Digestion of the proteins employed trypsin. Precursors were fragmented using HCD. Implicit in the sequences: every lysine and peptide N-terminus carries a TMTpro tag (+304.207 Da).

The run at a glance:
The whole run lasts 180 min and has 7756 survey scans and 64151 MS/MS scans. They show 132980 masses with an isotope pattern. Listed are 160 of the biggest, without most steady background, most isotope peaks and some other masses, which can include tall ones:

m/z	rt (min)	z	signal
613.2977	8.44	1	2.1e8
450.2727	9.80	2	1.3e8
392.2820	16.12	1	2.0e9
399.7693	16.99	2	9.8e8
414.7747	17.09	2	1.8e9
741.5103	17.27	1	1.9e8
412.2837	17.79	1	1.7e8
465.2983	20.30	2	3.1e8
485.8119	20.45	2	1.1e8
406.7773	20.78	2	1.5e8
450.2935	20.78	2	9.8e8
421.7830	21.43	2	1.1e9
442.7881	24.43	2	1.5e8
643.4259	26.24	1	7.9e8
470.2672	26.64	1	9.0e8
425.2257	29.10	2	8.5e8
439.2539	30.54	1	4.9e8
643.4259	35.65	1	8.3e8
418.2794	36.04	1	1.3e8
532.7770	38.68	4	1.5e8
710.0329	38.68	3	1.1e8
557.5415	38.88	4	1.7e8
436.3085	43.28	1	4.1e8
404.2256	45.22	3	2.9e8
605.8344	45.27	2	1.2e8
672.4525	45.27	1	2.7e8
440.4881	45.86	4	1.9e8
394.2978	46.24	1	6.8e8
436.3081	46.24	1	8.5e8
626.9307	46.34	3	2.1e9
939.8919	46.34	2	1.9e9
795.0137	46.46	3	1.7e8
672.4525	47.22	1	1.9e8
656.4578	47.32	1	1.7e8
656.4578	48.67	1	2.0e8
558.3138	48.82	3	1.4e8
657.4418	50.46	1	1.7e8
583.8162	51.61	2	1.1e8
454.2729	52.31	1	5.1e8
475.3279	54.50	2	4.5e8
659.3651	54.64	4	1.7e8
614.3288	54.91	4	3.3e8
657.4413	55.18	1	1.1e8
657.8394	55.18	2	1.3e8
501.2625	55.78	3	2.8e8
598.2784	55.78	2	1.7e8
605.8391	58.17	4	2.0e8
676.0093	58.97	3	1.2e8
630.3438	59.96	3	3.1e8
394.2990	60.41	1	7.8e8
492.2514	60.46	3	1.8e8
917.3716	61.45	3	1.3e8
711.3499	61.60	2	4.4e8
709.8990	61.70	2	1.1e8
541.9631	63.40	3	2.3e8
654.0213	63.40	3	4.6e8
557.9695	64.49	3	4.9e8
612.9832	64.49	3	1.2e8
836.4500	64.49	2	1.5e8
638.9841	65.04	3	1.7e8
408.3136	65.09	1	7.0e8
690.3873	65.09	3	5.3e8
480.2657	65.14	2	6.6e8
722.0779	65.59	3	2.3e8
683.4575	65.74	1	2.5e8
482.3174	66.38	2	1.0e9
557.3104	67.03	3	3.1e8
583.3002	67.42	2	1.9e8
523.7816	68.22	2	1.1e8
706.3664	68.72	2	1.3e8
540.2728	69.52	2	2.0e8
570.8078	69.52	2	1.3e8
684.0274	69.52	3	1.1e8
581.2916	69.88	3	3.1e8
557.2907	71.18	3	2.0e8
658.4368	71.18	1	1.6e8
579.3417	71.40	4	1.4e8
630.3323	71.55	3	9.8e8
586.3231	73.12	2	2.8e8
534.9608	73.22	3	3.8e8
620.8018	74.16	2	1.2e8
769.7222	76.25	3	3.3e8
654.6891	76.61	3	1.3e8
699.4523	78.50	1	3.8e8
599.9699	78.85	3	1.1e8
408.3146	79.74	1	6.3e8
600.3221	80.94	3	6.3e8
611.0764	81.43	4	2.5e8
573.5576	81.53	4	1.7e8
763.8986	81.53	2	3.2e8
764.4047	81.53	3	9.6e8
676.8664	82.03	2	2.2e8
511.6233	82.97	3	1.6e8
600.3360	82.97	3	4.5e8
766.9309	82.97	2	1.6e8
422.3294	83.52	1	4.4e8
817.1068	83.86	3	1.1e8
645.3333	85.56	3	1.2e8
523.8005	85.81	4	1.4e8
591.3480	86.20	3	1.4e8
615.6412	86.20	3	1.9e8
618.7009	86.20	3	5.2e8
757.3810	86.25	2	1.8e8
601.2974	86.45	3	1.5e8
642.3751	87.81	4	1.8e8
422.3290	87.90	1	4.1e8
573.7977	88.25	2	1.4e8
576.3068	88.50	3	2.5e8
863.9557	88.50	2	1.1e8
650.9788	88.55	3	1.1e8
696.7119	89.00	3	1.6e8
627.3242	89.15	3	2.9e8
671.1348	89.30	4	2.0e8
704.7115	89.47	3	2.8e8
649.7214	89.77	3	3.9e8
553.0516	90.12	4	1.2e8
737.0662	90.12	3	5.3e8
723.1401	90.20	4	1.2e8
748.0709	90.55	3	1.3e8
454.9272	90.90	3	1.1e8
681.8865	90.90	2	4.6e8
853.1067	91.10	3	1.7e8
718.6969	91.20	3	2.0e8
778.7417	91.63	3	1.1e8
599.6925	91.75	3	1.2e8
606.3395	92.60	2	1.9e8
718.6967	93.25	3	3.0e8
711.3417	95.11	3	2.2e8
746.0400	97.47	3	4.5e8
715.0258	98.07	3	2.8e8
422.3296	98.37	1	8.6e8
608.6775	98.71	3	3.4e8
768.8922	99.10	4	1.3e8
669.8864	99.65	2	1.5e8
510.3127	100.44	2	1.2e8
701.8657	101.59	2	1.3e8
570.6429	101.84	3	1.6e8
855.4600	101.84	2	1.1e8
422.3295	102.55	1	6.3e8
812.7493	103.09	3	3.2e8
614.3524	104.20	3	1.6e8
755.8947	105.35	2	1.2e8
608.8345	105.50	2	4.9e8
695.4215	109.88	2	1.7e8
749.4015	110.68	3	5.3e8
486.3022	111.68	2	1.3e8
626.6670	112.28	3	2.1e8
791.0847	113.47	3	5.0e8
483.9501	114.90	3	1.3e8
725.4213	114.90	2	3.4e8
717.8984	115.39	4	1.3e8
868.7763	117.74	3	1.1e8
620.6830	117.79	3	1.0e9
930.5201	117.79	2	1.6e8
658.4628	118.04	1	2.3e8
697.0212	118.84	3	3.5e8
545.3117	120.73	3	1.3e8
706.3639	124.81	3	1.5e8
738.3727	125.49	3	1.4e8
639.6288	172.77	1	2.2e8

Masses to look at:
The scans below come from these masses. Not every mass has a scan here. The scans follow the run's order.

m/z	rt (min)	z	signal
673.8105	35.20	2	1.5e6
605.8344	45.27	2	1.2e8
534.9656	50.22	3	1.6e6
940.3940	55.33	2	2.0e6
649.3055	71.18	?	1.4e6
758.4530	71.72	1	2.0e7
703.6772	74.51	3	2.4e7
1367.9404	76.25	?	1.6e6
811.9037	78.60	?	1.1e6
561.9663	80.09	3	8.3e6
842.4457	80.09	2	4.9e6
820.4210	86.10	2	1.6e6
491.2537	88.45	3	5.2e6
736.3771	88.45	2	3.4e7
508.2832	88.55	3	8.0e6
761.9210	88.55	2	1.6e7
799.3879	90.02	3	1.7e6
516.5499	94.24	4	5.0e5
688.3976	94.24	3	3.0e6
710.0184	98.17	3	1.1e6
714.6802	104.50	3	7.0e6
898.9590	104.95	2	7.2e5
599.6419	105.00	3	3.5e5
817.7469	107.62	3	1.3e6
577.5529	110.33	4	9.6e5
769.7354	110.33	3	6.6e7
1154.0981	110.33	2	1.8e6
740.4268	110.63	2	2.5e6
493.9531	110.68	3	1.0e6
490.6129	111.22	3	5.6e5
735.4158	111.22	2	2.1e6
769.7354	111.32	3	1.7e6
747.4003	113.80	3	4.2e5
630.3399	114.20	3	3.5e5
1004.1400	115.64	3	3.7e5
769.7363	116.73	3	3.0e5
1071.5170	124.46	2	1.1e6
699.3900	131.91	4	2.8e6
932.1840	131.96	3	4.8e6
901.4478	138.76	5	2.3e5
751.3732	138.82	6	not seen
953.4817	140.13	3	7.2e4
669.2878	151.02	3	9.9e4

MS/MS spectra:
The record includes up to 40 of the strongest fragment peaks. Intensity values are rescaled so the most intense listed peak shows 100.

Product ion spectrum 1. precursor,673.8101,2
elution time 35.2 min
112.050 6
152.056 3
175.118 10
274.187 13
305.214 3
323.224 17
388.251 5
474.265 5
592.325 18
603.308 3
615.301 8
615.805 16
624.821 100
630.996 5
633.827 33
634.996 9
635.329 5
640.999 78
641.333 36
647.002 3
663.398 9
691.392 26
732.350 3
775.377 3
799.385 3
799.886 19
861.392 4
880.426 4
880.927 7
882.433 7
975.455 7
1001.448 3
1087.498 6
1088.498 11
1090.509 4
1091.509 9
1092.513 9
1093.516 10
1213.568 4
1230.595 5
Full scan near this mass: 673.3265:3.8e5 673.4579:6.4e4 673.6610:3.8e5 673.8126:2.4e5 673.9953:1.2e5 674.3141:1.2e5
Interpreted peaks:
- parent-H3PO4++, 624.821
- y(2), 274.187
- y(1), 175.118
- b(6)-H3PO4, 975.455
- y(4), 474.265
- y(7), 861.392
- y(6), 732.350
- y(5), 603.308
- intact tag, 305.214
- b(4)-H3PO4, 775.377
Possible identities:
* T(ph)EEEAEVR 95%

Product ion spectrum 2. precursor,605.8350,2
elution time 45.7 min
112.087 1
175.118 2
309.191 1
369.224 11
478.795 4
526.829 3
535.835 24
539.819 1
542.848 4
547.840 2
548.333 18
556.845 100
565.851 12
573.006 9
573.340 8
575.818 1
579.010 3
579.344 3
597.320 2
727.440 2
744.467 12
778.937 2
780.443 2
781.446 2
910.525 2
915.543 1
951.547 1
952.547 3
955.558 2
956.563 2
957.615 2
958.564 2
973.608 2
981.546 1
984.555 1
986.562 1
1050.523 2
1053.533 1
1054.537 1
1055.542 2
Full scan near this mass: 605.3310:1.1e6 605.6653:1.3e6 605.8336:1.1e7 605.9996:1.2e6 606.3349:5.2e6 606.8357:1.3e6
Interpreted peaks: no assignments
Possible identities: no reliable match

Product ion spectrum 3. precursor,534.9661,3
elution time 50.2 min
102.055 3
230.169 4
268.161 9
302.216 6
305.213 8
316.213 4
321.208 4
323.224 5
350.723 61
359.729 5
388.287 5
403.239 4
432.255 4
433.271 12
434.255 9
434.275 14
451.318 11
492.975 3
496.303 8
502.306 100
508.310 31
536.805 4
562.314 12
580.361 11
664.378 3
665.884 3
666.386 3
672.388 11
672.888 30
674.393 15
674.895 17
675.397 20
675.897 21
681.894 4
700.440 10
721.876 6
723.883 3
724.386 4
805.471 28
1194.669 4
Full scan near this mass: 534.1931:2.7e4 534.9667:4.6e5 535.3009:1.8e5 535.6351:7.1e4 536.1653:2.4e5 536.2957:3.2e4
Interpreted peaks:
- parent-H3PO4+++, 502.306
- b(4)-H3PO4++, 350.723
- y(4), 805.471
- y(1), 451.318
- y(2), 580.361
- b(4)-H3PO4, 700.440
- intact tag, 305.213
- y(4)++, 403.239
- b(3)++, 316.213
- immonium E, 102.055
Possible identities:
* RGLS(ph)PQEK 98%

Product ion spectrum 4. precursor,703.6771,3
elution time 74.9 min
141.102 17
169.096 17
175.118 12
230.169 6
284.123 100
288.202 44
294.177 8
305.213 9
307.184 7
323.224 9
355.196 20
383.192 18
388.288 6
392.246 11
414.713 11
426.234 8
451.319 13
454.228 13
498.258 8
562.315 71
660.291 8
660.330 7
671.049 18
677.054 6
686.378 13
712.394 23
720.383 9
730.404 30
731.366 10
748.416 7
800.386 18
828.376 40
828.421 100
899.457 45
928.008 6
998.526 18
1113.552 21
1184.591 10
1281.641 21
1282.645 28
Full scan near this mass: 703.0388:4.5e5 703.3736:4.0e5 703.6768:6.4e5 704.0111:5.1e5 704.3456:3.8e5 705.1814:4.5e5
Interpreted peaks:
- y(7), 828.421
- int. PAD, 284.123
- b(3)-H3PO4, 562.315
- y(8), 899.457
- y(2), 288.202
- b(5), 828.376
- b(5)-H3PO4, 730.404
- y(12) M+1, 1282.645
- y(12), 1281.641
- y(10), 1113.552
- a(5), 800.386
- y(9), 998.526
- int. PADV, 383.192
- int. PA, 169.096
- int. PA-CO, 141.102
- int. PADVA, 454.228
- y(1), 175.118
- y(7)++, 414.713
- b(1), 392.246
- y(11), 1184.591
- y(6), 731.366
- intact tag, 305.213
- b(3), 660.291
- y(5), 660.330
Possible identities:
* STS(ph)PAPADVAPAQEDLR 75%
* ST(ph)SPAPADVAPAQEDLR 20%
Same sequence; the site is what is uncertain.

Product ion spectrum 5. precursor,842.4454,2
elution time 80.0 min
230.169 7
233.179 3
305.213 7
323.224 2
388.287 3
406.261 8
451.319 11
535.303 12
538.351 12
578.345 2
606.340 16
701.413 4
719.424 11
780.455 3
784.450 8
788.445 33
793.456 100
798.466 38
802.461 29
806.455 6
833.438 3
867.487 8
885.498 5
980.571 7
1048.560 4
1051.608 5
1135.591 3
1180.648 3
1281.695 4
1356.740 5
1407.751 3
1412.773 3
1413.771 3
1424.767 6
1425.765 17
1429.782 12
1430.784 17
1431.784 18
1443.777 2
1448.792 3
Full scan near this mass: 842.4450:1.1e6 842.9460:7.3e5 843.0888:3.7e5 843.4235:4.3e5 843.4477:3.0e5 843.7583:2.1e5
Interpreted peaks:
- parent-H3PO4++, 793.456
- y(4), 798.466
- b(5)-H3PO4, 788.445
- b(3), 606.340
- b(2), 535.303
- y(2), 538.351
- y(1), 451.319
- b(4), 719.424
- b(1), 406.261
- y(5)-H3PO4, 867.487
- intact tag, 305.213
- y(6)-H3PO4, 980.571
- b(6)-H3PO4, 885.498
- y(7)-H3PO4, 1051.608
- b(7)-H3PO4, 1048.560
- y(3), 701.413
- y(4)-H2O, 780.455
- y(8)-H3PO4, 1180.648
- b(8)-H3PO4, 1135.591
- parent-H2O++, 833.438
- a(3), 578.345
Possible identities:
* TEALS(ph)PYSK 98%

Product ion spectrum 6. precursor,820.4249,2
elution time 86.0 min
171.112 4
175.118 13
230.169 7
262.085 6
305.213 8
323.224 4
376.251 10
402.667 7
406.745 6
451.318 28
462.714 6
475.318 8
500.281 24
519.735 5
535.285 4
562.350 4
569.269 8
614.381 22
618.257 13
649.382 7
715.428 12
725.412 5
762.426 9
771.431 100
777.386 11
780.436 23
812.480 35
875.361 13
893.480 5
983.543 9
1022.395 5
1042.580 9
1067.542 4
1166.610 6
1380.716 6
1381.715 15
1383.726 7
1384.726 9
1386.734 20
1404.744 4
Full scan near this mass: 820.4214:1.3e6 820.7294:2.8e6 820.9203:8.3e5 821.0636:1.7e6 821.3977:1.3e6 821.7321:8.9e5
Interpreted peaks:
- parent-H3PO4++, 771.431
- y(4), 500.281
- y(1), 175.118
- b(1), 376.251
- b(8)-H3PO4, 1042.580
- intact tag, 305.213
- b(2), 475.318
- b(4), 649.382
- y(11)-H3PO4, 1166.610
- y(8)-H3PO4, 893.480
- y(10)-H3PO4, 1067.542
- b(3), 562.350
Possible identities:
* AVSSPLNS(ph)PLDR 98%

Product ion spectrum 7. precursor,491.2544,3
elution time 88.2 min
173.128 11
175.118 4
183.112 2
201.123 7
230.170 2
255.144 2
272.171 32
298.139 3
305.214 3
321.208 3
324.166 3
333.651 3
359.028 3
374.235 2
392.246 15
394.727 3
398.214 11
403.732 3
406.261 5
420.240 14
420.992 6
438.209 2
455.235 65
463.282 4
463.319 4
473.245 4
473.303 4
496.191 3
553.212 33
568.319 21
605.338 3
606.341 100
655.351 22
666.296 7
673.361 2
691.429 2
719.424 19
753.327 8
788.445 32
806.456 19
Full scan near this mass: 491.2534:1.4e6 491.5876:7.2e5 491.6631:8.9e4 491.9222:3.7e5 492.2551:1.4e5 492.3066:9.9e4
Interpreted peaks:
- b(3), 606.341
- y(5)-H3PO4, 455.235
- y(5), 553.212
- b(5)-H2O, 788.445
- y(2), 272.171
- y(7)-H3PO4, 655.351
- y(6)-H3PO4, 568.319
- b(4), 719.424
- b(5), 806.456
- b(1), 392.246
- int. IS-CO, 173.128
- y(4)-H3PO4, 398.214
- y(7), 753.327
- int. IS, 201.123
- y(6), 666.296
- y(1), 175.118
- a(2), 463.319
- b(2)-H2O, 473.303
- intact tag, 305.214
- y(4), 496.191
- y(6)++, 333.651
- a(4), 691.429
- int. IS-H2O, 183.112
- y(2)-NH3, 255.144
Possible identities:
* SVDISLGGS(ph)PR 98%

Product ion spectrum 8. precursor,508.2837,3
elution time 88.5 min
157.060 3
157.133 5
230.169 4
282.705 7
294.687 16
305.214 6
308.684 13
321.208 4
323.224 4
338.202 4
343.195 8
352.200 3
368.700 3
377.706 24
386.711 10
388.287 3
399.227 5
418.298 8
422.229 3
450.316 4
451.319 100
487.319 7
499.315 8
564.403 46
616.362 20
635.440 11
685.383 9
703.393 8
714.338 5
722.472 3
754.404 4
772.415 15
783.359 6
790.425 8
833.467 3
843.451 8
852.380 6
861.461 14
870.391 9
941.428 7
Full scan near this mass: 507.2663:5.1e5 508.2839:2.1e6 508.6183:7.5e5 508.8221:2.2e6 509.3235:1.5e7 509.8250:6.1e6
Interpreted peaks:
- y(1), 451.319
- y(2), 564.403
- b(3)-H3PO4, 616.362
- b(6)-H3PO4, 861.461
- y(3), 635.440
- b(5)-H2O, 870.391
- b(1), 418.298
- b(4)-H3PO4, 703.393
- b(5)-H3PO4, 790.425
- b(6)-H2O, 941.428
- y(2)++, 282.705
- b(2)-H3PO4, 487.319
- intact tag, 305.214
- b(4)-H2O, 783.359
- b(3), 714.338
- y(4), 722.472
Possible identities:
* LS(ph)ESSALK 99%

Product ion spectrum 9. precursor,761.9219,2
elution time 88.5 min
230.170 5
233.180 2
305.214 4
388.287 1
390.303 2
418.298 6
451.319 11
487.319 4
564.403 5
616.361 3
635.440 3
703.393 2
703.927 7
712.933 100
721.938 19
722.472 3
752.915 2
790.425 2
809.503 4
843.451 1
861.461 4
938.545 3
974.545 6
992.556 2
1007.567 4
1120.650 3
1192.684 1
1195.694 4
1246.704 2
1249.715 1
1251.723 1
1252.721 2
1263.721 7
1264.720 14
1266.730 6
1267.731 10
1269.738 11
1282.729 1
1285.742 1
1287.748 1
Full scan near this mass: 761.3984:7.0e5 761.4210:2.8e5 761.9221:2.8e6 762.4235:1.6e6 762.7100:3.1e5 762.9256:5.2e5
Same neutral mass as scan 8, at another charge and at about the same time. Recurring here: that scan's b(1), y(1), y(2), y(3) and y(4).
Interpreted peaks:
- parent-H3PO4++, 712.933
- y(1), 451.319
- b(1), 418.298
- b(7)-H3PO4, 974.545
- y(2), 564.403
- b(2)-H3PO4, 487.319
- b(6)-H3PO4, 861.461
- intact tag, 305.214
- y(7)-H3PO4, 1007.567
- y(5), 809.503
- b(3)-H3PO4, 616.361
- y(3), 635.440
- y(4), 722.472
- y(6), 938.545
- a(1), 390.303
- b(5)-H3PO4, 790.425
- parent-H2O++, 752.915
- b(4)-H3PO4, 703.393
Possible identities:
* LS(ph)ESSALK 99%

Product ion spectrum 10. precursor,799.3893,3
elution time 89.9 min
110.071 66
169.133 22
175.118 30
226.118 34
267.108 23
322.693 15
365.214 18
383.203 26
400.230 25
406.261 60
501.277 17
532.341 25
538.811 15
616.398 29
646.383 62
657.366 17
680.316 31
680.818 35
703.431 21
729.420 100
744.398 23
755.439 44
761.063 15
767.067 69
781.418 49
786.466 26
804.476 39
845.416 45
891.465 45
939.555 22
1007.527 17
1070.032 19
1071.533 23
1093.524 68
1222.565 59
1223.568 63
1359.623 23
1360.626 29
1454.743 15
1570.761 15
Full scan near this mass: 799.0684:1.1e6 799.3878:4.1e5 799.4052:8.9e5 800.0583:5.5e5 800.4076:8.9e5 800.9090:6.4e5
Interpreted peaks:
- b(5)-H3PO4, 729.420
- y(10), 1093.524
- immonium H, 110.071
- y(11) M+1, 1223.568
- b(4), 646.383
- y(11), 1222.565
- y(8), 891.465
- y(12)++ M+1, 680.818
- int. PQ, 226.118
- y(12)++, 680.316
- y(1), 175.118
- y(12) M+1, 1360.626
- y(3)-NH3, 383.203
- b(3), 532.341
- y(3), 400.230
- int. HE, 267.108
- y(7), 744.398
- y(12), 1359.623
- b(7)-H3PO4, 939.555
- y(4), 501.277
- y(6), 657.366
- b(8)-H3PO4++, 538.811
Possible identities:
* GGLNT(ph)PLHESDFSGVTPQR 99%

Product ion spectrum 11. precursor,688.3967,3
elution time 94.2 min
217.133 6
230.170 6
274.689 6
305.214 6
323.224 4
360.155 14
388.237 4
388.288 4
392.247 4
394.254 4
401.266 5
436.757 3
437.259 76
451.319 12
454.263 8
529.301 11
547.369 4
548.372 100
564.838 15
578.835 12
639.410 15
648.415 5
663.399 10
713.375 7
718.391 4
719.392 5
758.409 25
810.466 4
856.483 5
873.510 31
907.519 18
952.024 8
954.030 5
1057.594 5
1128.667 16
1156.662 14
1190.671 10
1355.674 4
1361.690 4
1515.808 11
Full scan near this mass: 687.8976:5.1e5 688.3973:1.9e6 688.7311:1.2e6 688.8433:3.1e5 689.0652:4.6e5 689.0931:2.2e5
Interpreted peaks:
- y(2), 548.372
- b(5)++, 437.259
- b(5), 873.510
- b(11)++, 758.409
- y(5), 907.519
- a(8), 1128.667
- b(8), 1156.662
- int. PFD, 360.155
- b(8)++, 578.835
- y(1), 451.319
- b(11), 1515.808
- b(7)++, 529.301
- y(3), 663.399
- y(8), 1190.671
- y(5)++, 454.263
- y(2)++, 274.689
- intact tag, 305.214
- b(7), 1057.594
- b(5)-NH3, 856.483
- y(4), 810.466
- b(1), 392.247
Possible identities:
* SRPIDPSVPFDPK 98%

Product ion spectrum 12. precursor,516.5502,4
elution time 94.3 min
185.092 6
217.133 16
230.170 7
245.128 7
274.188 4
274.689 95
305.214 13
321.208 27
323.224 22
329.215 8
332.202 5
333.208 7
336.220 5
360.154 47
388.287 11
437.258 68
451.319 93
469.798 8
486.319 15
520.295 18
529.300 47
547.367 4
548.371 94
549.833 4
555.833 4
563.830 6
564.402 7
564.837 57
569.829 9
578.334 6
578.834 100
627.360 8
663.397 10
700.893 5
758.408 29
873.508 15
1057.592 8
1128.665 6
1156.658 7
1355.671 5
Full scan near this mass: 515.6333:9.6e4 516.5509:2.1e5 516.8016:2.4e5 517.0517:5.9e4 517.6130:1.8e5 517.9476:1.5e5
The same neutral mass as scan 11, at another charge and at about the same time. The peaks in common include that scan's b(7)++, b(8), b(8)++, b(11)++, y(1), y(2), y(2)++ and y(3).
Interpreted peaks:
- b(8)++, 578.834
- y(2)++, 274.689
- y(2), 548.371
- y(1), 451.319
- b(5)++, 437.258
- b(7)++, 529.300
- int. PFD, 360.154
- b(11)++, 758.408
- b(7)-H2O++, 520.295
- int. PF-CO, 217.133
- b(5), 873.508
- intact tag, 305.214
- y(3), 663.397
- b(8)-H2O++, 569.829
- b(9)++, 627.360
- b(7), 1057.592
- int. PF, 245.128
- b(8), 1156.658
- int. PS, 185.092
- a(8), 1128.665
- y(3)++, 332.202
- b(10)++, 700.893
Possible identities:
* SRPIDPSVPFDPK 99%

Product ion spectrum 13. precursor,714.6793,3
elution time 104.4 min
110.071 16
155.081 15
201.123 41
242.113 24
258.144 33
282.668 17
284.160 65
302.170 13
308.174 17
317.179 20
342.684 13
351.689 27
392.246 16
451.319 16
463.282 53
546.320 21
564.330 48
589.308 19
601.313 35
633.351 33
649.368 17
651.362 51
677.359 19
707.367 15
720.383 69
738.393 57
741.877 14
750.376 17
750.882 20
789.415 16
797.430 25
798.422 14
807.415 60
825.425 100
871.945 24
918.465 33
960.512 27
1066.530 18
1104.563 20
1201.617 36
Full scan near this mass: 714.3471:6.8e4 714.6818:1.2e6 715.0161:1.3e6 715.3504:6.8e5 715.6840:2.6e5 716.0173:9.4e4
Interpreted peaks:
- b(6), 825.425
- b(5)-H2O, 720.383
- b(6)-H2O, 807.415
- b(5), 738.393
- b(2), 463.282
- b(4), 651.362
- b(3), 564.330
- y(2)-H2O, 201.123
- b(4)-H2O, 633.351
- a(6), 797.430
- int. SPG, 242.113
- b(3)-H2O, 546.320
- int. PGSPIH, 589.308
- b(9), 1066.530
- b(1), 392.246
- immonium H, 110.071
- b(12)++, 707.367
- int. PG, 155.081
- b(13)-H3PO4++, 741.877
- b(14)-H3PO4++, 798.422
- y(3)-H2O, 302.170
Possible identities:
* SATSSSPGSPIHS(ph)LETSL 45%
* SATSSSPGSPIHSLETS(ph)L 40%
* SATSSSPGSPLHSLET(ph)SL 5%

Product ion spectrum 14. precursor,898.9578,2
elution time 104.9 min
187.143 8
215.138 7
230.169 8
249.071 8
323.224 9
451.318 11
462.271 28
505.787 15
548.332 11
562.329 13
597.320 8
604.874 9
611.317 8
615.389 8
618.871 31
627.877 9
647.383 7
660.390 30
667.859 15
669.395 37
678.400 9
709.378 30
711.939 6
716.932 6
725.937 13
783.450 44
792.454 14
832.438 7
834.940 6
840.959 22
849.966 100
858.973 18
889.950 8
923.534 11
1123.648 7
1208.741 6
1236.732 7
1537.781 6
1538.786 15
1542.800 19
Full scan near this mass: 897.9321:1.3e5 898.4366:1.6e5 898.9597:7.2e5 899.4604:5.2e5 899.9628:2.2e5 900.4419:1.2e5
Interpreted peaks:
- parent-H3PO4++, 849.966
- b(12)-H3PO4++, 783.450
- b(10)-H3PO4++, 669.395
- b(9)-H3PO4++, 618.871
- b(10)-H2O++, 709.378
- b(6)-H3PO4++, 462.271
- b(7)-H3PO4++, 505.787
- b(9)++, 667.859
- b(8)-H3PO4++, 562.329
- b(11)-H3PO4++, 725.937
- b(6)-H3PO4, 923.534
- b(8)++, 611.317
- int. LT-CO, 187.143
- y(2), 249.071
- parent-H2O++, 889.950
- b(3), 615.389
- b(8)-H3PO4, 1123.648
- int. LT, 215.138
- b(9)-H3PO4, 1236.732
- b(12)++, 832.438
Possible identities:
* GPRPQT(ph)SLLTLDD 90%

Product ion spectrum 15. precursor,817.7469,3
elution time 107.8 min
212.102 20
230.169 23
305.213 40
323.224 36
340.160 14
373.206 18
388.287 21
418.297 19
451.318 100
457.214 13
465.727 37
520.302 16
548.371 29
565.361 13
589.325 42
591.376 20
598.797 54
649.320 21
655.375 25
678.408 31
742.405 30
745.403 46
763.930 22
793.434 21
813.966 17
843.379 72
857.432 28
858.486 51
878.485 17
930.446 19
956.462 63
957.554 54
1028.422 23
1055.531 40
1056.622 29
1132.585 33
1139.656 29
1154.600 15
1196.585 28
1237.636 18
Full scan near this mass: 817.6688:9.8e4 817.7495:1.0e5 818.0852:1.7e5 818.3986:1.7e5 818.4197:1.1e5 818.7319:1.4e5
Interpreted peaks:
- y(1), 451.318
- b(4), 843.379
- b(5), 956.462
- y(8)++, 598.797
- b(6)-H3PO4, 957.554
- b(5)-H3PO4, 858.486
- b(4)-H3PO4, 745.403
- intact tag, 305.213
- b(6), 1055.531
- y(8)-CH4SO, 1132.585
- y(4)-CH4SO, 678.408
- y(4), 742.405
- b(7)-H3PO4, 1056.622
- y(8), 1196.585
- y(5), 857.432
- y(3), 655.375
- y(9)++, 649.320
- y(5)-CH4SO, 793.434
- y(3)-CH4SO, 591.376
- int. PN, 212.102
- b(1), 418.297
- b(8)-H2O, 1237.636
- b(7), 1154.600
- int. PNQ, 340.160
Possible identities:
* LS(ph)EEIVVTPNQDSGM(ox)K 95%

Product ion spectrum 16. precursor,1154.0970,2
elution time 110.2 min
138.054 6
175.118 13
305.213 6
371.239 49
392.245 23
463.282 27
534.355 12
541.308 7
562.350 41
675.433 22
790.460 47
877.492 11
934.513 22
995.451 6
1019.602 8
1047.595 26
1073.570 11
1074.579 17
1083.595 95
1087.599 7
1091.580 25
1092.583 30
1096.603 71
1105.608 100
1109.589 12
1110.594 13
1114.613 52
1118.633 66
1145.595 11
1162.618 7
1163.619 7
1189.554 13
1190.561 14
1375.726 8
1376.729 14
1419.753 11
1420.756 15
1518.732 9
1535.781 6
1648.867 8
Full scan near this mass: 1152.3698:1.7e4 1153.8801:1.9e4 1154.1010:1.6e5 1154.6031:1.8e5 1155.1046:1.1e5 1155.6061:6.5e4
Interpreted peaks:
- b(9), 1118.633
- y(3), 371.239
- b(5), 790.460
- b(3), 562.350
- y(11)-H3PO4 M+1, 1092.583
- b(2), 463.282
- b(8), 1047.595
- y(11)-H3PO4, 1091.580
- b(1), 392.245
- b(7), 934.513
- b(4), 675.433
- y(15)-H3PO4 M+1, 1420.756
- y(11) M+1, 1190.561
- y(1), 175.118
- y(11), 1189.554
- a(3), 534.355
- b(6), 877.492
- y(15)-H3PO4, 1419.753
- a(8), 1019.602
- y(12)-H3PO4 M+1, 1163.619
- y(12)-H3PO4, 1162.618
- y(5)-H3PO4, 541.308
- intact tag, 305.213
- y(9), 995.451
Possible identities:
* SAVLDSGLAPPGEAVTS(ph)PVR 95%

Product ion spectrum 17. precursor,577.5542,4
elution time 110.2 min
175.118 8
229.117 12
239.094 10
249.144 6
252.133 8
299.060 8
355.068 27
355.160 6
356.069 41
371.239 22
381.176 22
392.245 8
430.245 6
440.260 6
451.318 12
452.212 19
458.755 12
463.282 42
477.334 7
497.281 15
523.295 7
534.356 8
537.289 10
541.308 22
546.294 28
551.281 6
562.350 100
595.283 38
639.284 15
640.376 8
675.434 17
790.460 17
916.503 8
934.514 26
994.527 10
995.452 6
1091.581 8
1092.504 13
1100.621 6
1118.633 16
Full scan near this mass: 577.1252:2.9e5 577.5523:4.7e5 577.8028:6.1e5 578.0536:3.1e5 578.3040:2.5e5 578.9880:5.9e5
The same neutral mass as scan 16, at another charge and at about the same time. Recurring here: that scan's b(3), b(4), b(5), b(7), b(9), y(1), y(3) and y(9).
Interpreted peaks:
- b(3), 562.350
- b(2), 463.282
- y(11)++, 595.283
- y(11)-H3PO4++, 546.294
- b(7), 934.514
- y(3), 371.239
- int. PPGE, 381.176
- y(5)-H3PO4, 541.308
- int. PPGEA, 452.212
- b(4), 675.434
- b(5), 790.460
- b(9), 1118.633
- y(5), 639.284
- y(10), 1092.504
- int. LD, 229.117
- y(10)-H3PO4, 994.527
- y(1), 175.118
- y(11)-H3PO4, 1091.581
- b(1), 392.245
- y(6)-H3PO4, 640.376
- b(7)-H2O, 916.503
- int. PPG, 252.133
- a(3), 534.356
- int. PGEA, 355.160
- b(9)-H2O, 1100.621
- y(4)-H3PO4, 440.260
- y(9), 995.452
- int. PPGEAV, 551.281
Possible identities:
* SAVLDSGLAPPGEAVTS(ph)PVR 95%

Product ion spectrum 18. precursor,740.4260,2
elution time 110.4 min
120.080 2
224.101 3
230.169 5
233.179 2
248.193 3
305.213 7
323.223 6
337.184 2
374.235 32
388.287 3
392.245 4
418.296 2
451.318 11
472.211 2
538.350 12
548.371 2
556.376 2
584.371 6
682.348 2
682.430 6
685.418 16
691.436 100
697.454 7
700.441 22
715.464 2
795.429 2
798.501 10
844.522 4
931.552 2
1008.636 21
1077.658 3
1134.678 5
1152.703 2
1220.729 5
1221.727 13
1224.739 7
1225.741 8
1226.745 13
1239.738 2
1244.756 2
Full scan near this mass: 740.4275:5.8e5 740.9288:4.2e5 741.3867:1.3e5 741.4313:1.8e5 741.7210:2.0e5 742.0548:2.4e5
Interpreted peaks:
- parent-H3PO4++, 691.436
- y(6), 1008.636
- y(3), 685.418
- y(2), 538.350
- y(1), 451.318
- y(4), 798.501
- intact tag, 305.213
- b(4)-H3PO4, 697.454
- b(3)-H3PO4, 584.371
- b(5)-H3PO4, 844.522
- b(1), 472.211
- immonium F, 120.080
- b(4), 795.429
- b(3), 682.348
- b(6)-H3PO4, 931.552
Possible identities:
* S(ph)PIIFSK 99%

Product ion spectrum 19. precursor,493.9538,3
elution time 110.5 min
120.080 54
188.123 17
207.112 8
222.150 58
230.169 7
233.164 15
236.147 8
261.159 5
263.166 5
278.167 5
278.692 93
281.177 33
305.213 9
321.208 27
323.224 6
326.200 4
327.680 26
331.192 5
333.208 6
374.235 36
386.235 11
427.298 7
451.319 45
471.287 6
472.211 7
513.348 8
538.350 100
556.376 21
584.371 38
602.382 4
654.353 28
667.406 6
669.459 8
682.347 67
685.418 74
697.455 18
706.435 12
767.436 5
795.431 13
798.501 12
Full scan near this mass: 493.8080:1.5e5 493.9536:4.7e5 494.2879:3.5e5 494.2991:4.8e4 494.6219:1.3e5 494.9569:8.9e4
The same neutral mass as scan 18, at another charge and at about the same time. The peaks in common include that scan's b(1), b(3), b(4), y(1), y(2), y(3) and y(4).
Interpreted peaks:
- y(2), 538.350
- y(3), 685.418
- b(3), 682.347
- immonium F, 120.080
- y(1), 451.319
- b(3)-H3PO4, 584.371
- a(3), 654.353
- b(4)-H3PO4, 697.455
- int. IF-CO, 233.164
- b(4), 795.431
- y(4), 798.501
- intact tag, 305.213
- b(1), 472.211
- b(2)-H3PO4, 471.287
- y(3)-H2O, 667.406
- a(4), 767.436
- int. IF, 261.159
Possible identities:
* S(ph)PIIFSK 99%

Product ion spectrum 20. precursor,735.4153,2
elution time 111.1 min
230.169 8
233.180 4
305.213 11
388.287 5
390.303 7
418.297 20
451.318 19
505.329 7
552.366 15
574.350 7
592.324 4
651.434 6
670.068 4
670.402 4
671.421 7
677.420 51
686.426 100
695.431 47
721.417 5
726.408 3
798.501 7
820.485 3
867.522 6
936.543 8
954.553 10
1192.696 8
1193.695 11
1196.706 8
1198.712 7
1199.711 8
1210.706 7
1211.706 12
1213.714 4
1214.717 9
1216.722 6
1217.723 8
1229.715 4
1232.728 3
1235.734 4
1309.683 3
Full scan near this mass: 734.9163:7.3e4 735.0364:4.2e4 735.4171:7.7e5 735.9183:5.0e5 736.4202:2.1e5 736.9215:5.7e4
Interpreted peaks:
- parent-H3PO4++, 686.426
- b(1), 418.297
- y(1), 451.318
- y(2), 552.366
- intact tag, 305.213
- y(6)-H3PO4, 954.553
- b(3)-H3PO4, 574.350
- a(1), 390.303
- y(4), 798.501
- b(2), 505.329
- y(3), 651.434
- y(5)-H3PO4, 867.522
- b(4)-H3PO4, 721.417
- b(5)-H3PO4, 820.485
- parent-H2O++, 726.408
Possible identities:
* LSS(ph)FVTK 99%

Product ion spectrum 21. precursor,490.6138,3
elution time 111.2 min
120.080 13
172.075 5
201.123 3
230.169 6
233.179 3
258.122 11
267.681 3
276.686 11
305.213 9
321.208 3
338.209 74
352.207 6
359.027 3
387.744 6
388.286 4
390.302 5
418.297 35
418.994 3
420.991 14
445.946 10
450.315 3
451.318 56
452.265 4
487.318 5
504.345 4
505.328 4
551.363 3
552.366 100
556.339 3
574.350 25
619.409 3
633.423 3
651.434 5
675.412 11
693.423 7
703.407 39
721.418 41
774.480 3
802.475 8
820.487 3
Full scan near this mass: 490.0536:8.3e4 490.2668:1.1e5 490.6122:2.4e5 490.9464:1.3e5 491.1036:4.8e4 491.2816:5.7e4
Same neutral mass as scan 20, at another charge and at about the same time. Shared peaks include that scan's b(1), b(2), y(1), y(2) and y(3).
Interpreted peaks:
- y(2), 552.366
- y(1), 451.318
- b(4)-H3PO4, 721.418
- b(1), 418.297
- b(3)-H3PO4, 574.350
- immonium F, 120.080
- y(2)++, 276.686
- intact tag, 305.213
- y(3), 651.434
- b(2)-H2O, 487.318
- a(1), 390.302
- b(2), 505.328
- int. VT, 201.123
- b(5)-H3PO4, 820.487
- y(2)-H2O++, 267.681
- y(3)-H2O, 633.423
Possible identities:
* LSS(ph)FVTK 95%
* LS(ph)SFVTK 5%
Same sequence; the site is what is uncertain.

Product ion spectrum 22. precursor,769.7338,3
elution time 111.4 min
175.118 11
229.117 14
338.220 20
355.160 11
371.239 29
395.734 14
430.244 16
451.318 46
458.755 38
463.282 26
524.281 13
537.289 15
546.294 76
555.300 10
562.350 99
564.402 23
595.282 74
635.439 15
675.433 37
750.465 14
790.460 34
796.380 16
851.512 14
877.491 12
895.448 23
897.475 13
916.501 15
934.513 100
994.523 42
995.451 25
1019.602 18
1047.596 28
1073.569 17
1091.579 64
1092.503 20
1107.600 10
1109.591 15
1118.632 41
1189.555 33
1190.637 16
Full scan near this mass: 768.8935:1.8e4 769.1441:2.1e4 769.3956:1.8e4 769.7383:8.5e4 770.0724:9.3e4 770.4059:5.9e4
The same neutral mass as scan 16, in a different charge state. The peaks in common include that scan's b(6), b(7), b(8), b(9), y(1), y(3), y(9) and y(11).
Interpreted peaks:
- b(7), 934.513
- b(3), 562.350
- y(11)-H3PO4++, 546.294
- y(11)++, 595.282
- y(11)-H3PO4, 1091.579
- y(10)-H3PO4, 994.523
- b(9), 1118.632
- b(4), 675.433
- b(5), 790.460
- y(11), 1189.555
- y(3), 371.239
- b(8), 1047.596
- b(2), 463.282
- y(9), 995.451
- y(10), 1092.503
- a(8), 1019.602
- b(7)-H2O, 916.501
- int. LD, 229.117
- y(9)-H3PO4, 897.475
- b(6), 877.491
- y(1), 175.118
- int. PGEA, 355.160
Possible identities:
* SAVLDSGLAPPGEAVTS(ph)PVR 85%
* SAVLDSGLAPPGEAVT(ph)SPVR 10%
Same sequence; the site is what is uncertain.

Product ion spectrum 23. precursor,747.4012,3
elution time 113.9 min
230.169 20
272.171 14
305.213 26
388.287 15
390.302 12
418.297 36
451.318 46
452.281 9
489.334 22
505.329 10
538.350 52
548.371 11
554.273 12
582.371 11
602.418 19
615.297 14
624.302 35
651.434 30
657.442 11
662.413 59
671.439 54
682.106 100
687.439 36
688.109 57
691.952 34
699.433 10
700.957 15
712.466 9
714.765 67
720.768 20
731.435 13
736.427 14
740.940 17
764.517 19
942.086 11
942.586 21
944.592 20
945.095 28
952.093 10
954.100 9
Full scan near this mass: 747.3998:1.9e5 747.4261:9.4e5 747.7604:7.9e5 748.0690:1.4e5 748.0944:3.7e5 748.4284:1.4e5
Interpreted peaks:
- y(2), 538.350
- y(1), 451.318
- y(3), 651.434
- intact tag, 305.213
- y(4), 764.517
- b(2), 505.329
Possible identities:
* SLGGGT(ph)GSGM(ox)GTLLISK 35%
* SLGGGTGS(ph)GM(ox)GTLLISK 30%
* SLGGGTGSGM(ox)GT(ph)LLISK 5%
Same sequence; the site is what is uncertain.

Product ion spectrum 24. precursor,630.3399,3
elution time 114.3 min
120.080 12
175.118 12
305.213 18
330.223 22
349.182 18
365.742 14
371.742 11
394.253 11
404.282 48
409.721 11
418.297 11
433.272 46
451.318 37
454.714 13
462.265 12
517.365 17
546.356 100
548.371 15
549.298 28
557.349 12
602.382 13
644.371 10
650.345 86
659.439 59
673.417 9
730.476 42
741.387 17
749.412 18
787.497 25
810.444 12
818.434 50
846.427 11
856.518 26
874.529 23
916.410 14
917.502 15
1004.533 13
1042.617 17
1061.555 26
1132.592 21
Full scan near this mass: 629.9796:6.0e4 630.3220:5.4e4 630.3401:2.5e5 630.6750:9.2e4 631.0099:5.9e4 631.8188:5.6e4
Interpreted peaks:
- b(2), 546.356
- y(6), 650.345
- b(3), 659.439
- y(8)-H3PO4, 818.434
- b(1), 433.272
- b(4), 730.476
- y(5), 549.298
- b(6)-H2O, 856.518
- y(11)-H3PO4, 1061.555
- b(5), 787.497
- b(6), 874.529
- y(12)-H3PO4, 1132.592
- intact tag, 305.213
- y(3), 349.182
- y(7), 749.412
- b(8)-H3PO4, 1042.617
- y(9)-H3PO4, 917.502
- y(8), 916.410
- y(10)-H3PO4, 1004.533
- y(4), 462.265
- y(1), 175.118
- y(8)-H3PO4++, 409.721
Possible identities:
* QLLAGSVS(ph)VTSLSSR 99%

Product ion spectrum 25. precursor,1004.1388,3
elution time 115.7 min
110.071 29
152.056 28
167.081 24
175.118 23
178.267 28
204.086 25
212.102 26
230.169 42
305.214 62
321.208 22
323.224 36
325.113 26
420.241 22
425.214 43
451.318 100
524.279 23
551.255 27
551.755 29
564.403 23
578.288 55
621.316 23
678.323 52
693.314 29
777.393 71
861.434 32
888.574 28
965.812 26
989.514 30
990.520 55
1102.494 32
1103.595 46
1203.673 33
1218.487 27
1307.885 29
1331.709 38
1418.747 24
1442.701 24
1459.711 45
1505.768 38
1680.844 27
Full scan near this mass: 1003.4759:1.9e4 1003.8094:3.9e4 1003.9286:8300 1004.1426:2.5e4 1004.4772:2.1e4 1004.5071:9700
Interpreted peaks:
- b(4), 777.393
- intact tag, 305.214
- y(8) M+1, 990.520
- b(3), 678.323
- y(3), 425.214
- y(8), 989.514
- immonium H, 110.071
- y(1), 175.118
- y(4), 524.279
- b(1), 420.241
Possible identities:
* DEEVS(ph)SADISSSSEVISQHLVSYR isolated at M+2 45%
* DEEVSS(ph)ADISSSSEVISQHLVSYR isolated at M+2 35%
Same sequence; the site is what is uncertain.

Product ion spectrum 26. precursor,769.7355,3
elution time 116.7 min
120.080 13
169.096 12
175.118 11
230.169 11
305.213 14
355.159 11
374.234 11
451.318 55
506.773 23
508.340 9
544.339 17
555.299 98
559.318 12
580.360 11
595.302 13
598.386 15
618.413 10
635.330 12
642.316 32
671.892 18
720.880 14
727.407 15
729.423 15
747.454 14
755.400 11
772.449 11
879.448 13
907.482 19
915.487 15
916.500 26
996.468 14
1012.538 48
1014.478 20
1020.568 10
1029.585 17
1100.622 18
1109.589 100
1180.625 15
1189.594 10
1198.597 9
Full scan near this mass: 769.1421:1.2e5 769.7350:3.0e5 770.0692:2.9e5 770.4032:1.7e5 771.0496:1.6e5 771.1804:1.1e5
Interpreted peaks:
- y(11), 1109.589
- y(11)++, 555.299
- y(10), 1012.538
- b(3), 642.316
- b(7)-H3PO4, 916.500
- y(10)++, 506.773
- b(7), 1014.478
- b(9)-H3PO4, 1100.622
- b(8)-H3PO4, 1029.585
- b(3)-H3PO4, 544.339
- y(7), 729.423
- y(9), 915.487
- y(12), 1180.625
- a(4), 727.407
- b(7)-H2O, 996.468
- intact tag, 305.213
- y(5), 559.318
- int. AP, 169.096
- int. PGEA, 355.159
- y(1), 175.118
- b(5)-H3PO4, 772.449
- b(4), 755.400
- b(9), 1198.597
Possible identities:
* S(ph)AVLDSGLAPPGEAVTSPVR 98%

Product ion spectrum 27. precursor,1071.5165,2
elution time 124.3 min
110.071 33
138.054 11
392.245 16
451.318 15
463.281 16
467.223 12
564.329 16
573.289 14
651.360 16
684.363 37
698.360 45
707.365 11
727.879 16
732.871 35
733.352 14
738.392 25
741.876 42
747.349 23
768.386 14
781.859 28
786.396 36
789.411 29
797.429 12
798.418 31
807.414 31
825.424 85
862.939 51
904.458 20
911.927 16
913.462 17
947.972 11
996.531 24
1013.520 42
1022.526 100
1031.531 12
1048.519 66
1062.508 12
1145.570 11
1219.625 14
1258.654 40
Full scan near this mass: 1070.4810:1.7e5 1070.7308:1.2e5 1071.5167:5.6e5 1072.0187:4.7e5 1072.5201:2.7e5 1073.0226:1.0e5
Interpreted peaks:
- parent-H3PO4++, 1022.526
- b(6), 825.424
- b(9)-H3PO4, 1048.519
- b(15)-H3PO4++, 862.939
- b(12)-H3PO4++, 698.360
- b(13)-H3PO4++, 741.876
- b(11)-H3PO4, 1258.654
- y(7), 786.396
- immonium H, 110.071
- b(14)-H3PO4++, 798.418
- b(6)-H2O, 807.414
- b(13)-H2O++, 781.859
- b(5), 738.392
- y(9), 996.531
- b(12)++, 747.349
- b(7)-H2O, 904.458
- b(16)-H3PO4++, 913.462
- b(15)++, 911.927
- b(3), 564.329
- b(4), 651.360
- b(1), 392.245
- b(2), 463.281
- y(12)-H3PO4, 1219.625
- y(7)-H2O, 768.386
- parent-H2O++, 1062.508
- a(6), 797.429
- int. HSLE, 467.223
- b(10)-H3PO4, 1145.570
Possible identities:
* SATSSSPGS(ph)PLHSLETSL 65%
* SATSSSPGS(ph)PIHSLETSL 35%
The I/L forms fit the peaks equally well.

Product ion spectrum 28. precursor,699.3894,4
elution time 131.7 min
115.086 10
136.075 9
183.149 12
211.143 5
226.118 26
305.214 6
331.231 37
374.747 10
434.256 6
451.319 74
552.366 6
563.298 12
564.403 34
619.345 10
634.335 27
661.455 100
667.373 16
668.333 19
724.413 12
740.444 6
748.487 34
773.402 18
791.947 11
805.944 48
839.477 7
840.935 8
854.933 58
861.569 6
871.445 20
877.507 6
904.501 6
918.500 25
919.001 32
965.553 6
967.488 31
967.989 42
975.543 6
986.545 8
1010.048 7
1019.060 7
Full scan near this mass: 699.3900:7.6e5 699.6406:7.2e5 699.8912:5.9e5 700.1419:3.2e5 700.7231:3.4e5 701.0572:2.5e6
Interpreted peaks:
- y(3), 661.455
- y(1), 451.319
- b(12)++, 854.933
- b(12)-H3PO4++, 805.944
- b(14)++ M+1, 967.989
- y(3)++, 331.231
- y(2), 564.403
- y(4), 748.487
- b(14)-H3PO4++ M+1, 919.001
- b(14)++, 967.488
- b(3), 634.335
- int. PQ, 226.118
- b(14)-H3PO4++, 918.500
- b(6)-H3PO4, 871.445
- b(9)++, 668.333
- b(11)++, 773.402
- b(2), 563.298
- b(11)-H3PO4++, 724.413
- int. PL-CO, 183.149
- y(4)++, 374.747
- b(9)-H3PO4++, 619.345
- immonium Y, 136.075
- intact tag, 305.214
- b(1), 434.256
- y(5), 861.569
- int. PLRPLY, 740.444
- int. PL, 211.143
Possible identities:
* EEAPAS(ph)PLRPLYPQISPLK 95%

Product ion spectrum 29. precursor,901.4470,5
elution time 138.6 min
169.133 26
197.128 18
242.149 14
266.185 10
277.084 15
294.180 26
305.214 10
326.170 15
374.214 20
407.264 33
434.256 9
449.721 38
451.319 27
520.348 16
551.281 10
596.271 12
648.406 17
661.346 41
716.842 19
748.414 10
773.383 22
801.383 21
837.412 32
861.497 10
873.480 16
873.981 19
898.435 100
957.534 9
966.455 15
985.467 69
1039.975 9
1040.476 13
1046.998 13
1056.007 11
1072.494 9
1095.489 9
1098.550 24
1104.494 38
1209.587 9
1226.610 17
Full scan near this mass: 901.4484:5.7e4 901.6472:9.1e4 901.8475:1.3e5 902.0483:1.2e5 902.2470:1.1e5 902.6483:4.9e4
Interpreted peaks:
- y(9), 898.435
- y(10), 985.467
- b(4)-H3PO4, 661.346
- y(9)++, 449.721
- b(16)++, 1104.494
- int. PPVL, 407.264
- b(12)++, 837.412
- int. PV-CO, 169.133
- int. PPV, 294.180
- y(11), 1098.550
- b(11)++, 773.383
- y(8), 801.383
- y(4), 374.214
- y(17)++ M+1, 873.981
- b(10)++, 716.842
- int. PV, 197.128
- y(12), 1226.610
- int. PPVLIQ, 648.406
- int. PPVLI, 520.348
- y(17)++, 873.480
- int. EPV, 326.170
- int. EM(ox), 277.084
- b(14)++, 966.455
- int. IQ, 242.149
- b(15)++ M+1, 1040.476
- b(8)++, 596.271
- intact tag, 305.214
- int. PVEGPA, 551.281
- y(12)-NH3, 1209.587
- b(15)++, 1039.975
- b(1), 434.256
- b(16)-H2O++, 1095.489
Possible identities:
* EASS(ph)PPTHIQLQEEM(ox)EPVEGPAPPVLIQLSPPNTDAGAR 50%
* EAS(ph)SPPTHIQLQEEM(ox)EPVEGPAPPVLIQLSPPNTDAGAR 35%
Same sequence; the site is what is uncertain.

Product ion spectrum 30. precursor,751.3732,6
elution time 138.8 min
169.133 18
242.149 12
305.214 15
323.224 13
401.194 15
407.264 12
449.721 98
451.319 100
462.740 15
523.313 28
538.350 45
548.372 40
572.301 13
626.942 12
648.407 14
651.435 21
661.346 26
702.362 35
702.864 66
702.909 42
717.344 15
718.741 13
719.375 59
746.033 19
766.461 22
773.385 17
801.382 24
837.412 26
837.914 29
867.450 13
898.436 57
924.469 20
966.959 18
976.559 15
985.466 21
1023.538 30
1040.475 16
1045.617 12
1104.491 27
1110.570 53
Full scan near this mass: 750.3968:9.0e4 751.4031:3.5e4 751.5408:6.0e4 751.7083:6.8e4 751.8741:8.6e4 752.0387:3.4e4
Interpreted peaks:
- y(9)++, 449.721
- y(9), 898.436
- b(12)++ M+1, 837.914
- b(16)++, 1104.491
- b(4)-H3PO4, 661.346
- b(12)++, 837.412
- y(8), 801.382
- y(10), 985.466
- b(11)++, 773.385
- intact tag, 305.214
- y(8)++, 401.194
- int. PPVLIQ, 648.407
- int. PPVL, 407.264
Possible identities:
* EASS(ph)PPTHIQLQEEM(ox)EPVEGPAPPVLIQLSPPNTDAGAR 40%
* EAS(ph)SPPTHIQLQEEM(ox)EPVEGPAPPVLIQLSPPNTDAGAR 20%
Same sequence; the site is what is uncertain.

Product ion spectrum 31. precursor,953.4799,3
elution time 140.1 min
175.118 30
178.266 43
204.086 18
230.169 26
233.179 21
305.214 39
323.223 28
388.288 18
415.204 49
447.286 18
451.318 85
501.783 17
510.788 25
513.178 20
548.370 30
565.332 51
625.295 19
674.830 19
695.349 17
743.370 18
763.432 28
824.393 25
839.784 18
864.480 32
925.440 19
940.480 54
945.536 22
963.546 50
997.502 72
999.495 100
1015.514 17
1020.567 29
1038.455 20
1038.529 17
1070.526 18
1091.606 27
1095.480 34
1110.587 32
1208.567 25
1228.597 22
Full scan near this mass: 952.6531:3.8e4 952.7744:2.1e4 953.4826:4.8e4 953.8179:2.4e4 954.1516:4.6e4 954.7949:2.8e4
Interpreted peaks:
- y(10)-H3PO4, 997.502
- y(9)-H3PO4, 940.480
- b(2), 565.332
- b(6), 963.546
- y(4)-H3PO4, 415.204
- intact tag, 305.214
- y(10), 1095.480
- y(11)-H3PO4, 1110.587
- b(5), 864.480
- y(1), 175.118
- b(7), 1020.567
- b(4), 763.432
- b(8), 1091.606
- y(11), 1208.567
- b(6)-H2O, 945.536
- y(9), 1038.455
- y(4), 513.178
Possible identities:
* M(ox)LPTTVGANSGTSLLGPSLLDGNS(ph)R 85%

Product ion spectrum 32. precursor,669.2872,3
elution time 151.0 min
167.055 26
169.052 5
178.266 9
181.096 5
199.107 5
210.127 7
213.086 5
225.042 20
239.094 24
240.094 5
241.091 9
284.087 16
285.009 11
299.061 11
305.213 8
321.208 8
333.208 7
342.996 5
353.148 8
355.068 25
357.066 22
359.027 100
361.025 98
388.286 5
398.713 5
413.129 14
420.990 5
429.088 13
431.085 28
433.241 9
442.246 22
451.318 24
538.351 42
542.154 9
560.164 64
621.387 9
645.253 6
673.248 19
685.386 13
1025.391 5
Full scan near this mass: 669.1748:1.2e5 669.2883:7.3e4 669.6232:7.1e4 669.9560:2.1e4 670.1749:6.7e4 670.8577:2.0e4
Interpreted peaks: no assignments
Possible identities: none found

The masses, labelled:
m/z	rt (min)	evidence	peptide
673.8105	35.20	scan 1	T(ph)EEEAEVR
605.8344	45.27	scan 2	unknown
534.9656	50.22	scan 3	RGLS(ph)PQEK
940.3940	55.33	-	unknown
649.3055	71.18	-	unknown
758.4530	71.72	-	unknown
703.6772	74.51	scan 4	STS(ph)PAPADVAPAQEDLR (site uncertain)
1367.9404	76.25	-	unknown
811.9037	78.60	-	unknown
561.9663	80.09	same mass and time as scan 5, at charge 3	TEALS(ph)PYSK
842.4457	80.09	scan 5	TEALS(ph)PYSK
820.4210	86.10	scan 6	AVSSPLNS(ph)PLDR
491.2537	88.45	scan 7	SVDISLGGS(ph)PR
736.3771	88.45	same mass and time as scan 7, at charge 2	SVDISLGGS(ph)PR
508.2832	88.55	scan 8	LS(ph)ESSALK
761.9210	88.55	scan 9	LS(ph)ESSALK
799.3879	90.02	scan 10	GGLNT(ph)PLHESDFSGVTPQR
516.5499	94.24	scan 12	SRPIDPSVPFDPK
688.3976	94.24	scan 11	SRPIDPSVPFDPK
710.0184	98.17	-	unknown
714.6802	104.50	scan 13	SATSSSPGSPIHS(ph)LETSL (site uncertain)
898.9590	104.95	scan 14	GPRPQT(ph)SLLTLDD
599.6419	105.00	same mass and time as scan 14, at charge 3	GPRPQT(ph)SLLTLDD
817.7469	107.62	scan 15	LS(ph)EEIVVTPNQDSGM(ox)K
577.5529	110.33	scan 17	SAVLDSGLAPPGEAVTS(ph)PVR
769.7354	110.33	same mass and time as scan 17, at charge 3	SAVLDSGLAPPGEAVTS(ph)PVR
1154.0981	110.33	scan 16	SAVLDSGLAPPGEAVTS(ph)PVR
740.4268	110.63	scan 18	S(ph)PIIFSK
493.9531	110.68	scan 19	S(ph)PIIFSK
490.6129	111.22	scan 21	LSS(ph)FVTK (site uncertain)
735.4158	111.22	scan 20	LSS(ph)FVTK
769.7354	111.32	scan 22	SAVLDSGLAPPGEAVTS(ph)PVR (site uncertain)
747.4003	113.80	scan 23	SLGGGT(ph)GSGM(ox)GTLLISK (only a guess)
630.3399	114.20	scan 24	QLLAGSVS(ph)VTSLSSR
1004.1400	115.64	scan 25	DEEVS(ph)SADISSSSEVISQHLVSYR isolated at M+2 (only a guess)
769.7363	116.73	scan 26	S(ph)AVLDSGLAPPGEAVTSPVR
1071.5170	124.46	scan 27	SATSSSPGS(ph)PLHSLETSL (I or L uncertain)
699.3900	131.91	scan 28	EEAPAS(ph)PLRPLYPQISPLK
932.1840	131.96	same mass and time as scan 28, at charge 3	EEAPAS(ph)PLRPLYPQISPLK
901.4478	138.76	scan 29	EASS(ph)PPTHIQLQEEM(ox)EPVEGPAPPVLIQLSPPNTDAGAR (site uncertain)
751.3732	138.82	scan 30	EASS(ph)PPTHIQLQEEM(ox)EPVEGPAPPVLIQLSPPNTDAGAR (only a guess)
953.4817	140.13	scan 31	M(ox)LPTTVGANSGTSLLGPSLLDGNS(ph)R
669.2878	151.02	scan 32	unknown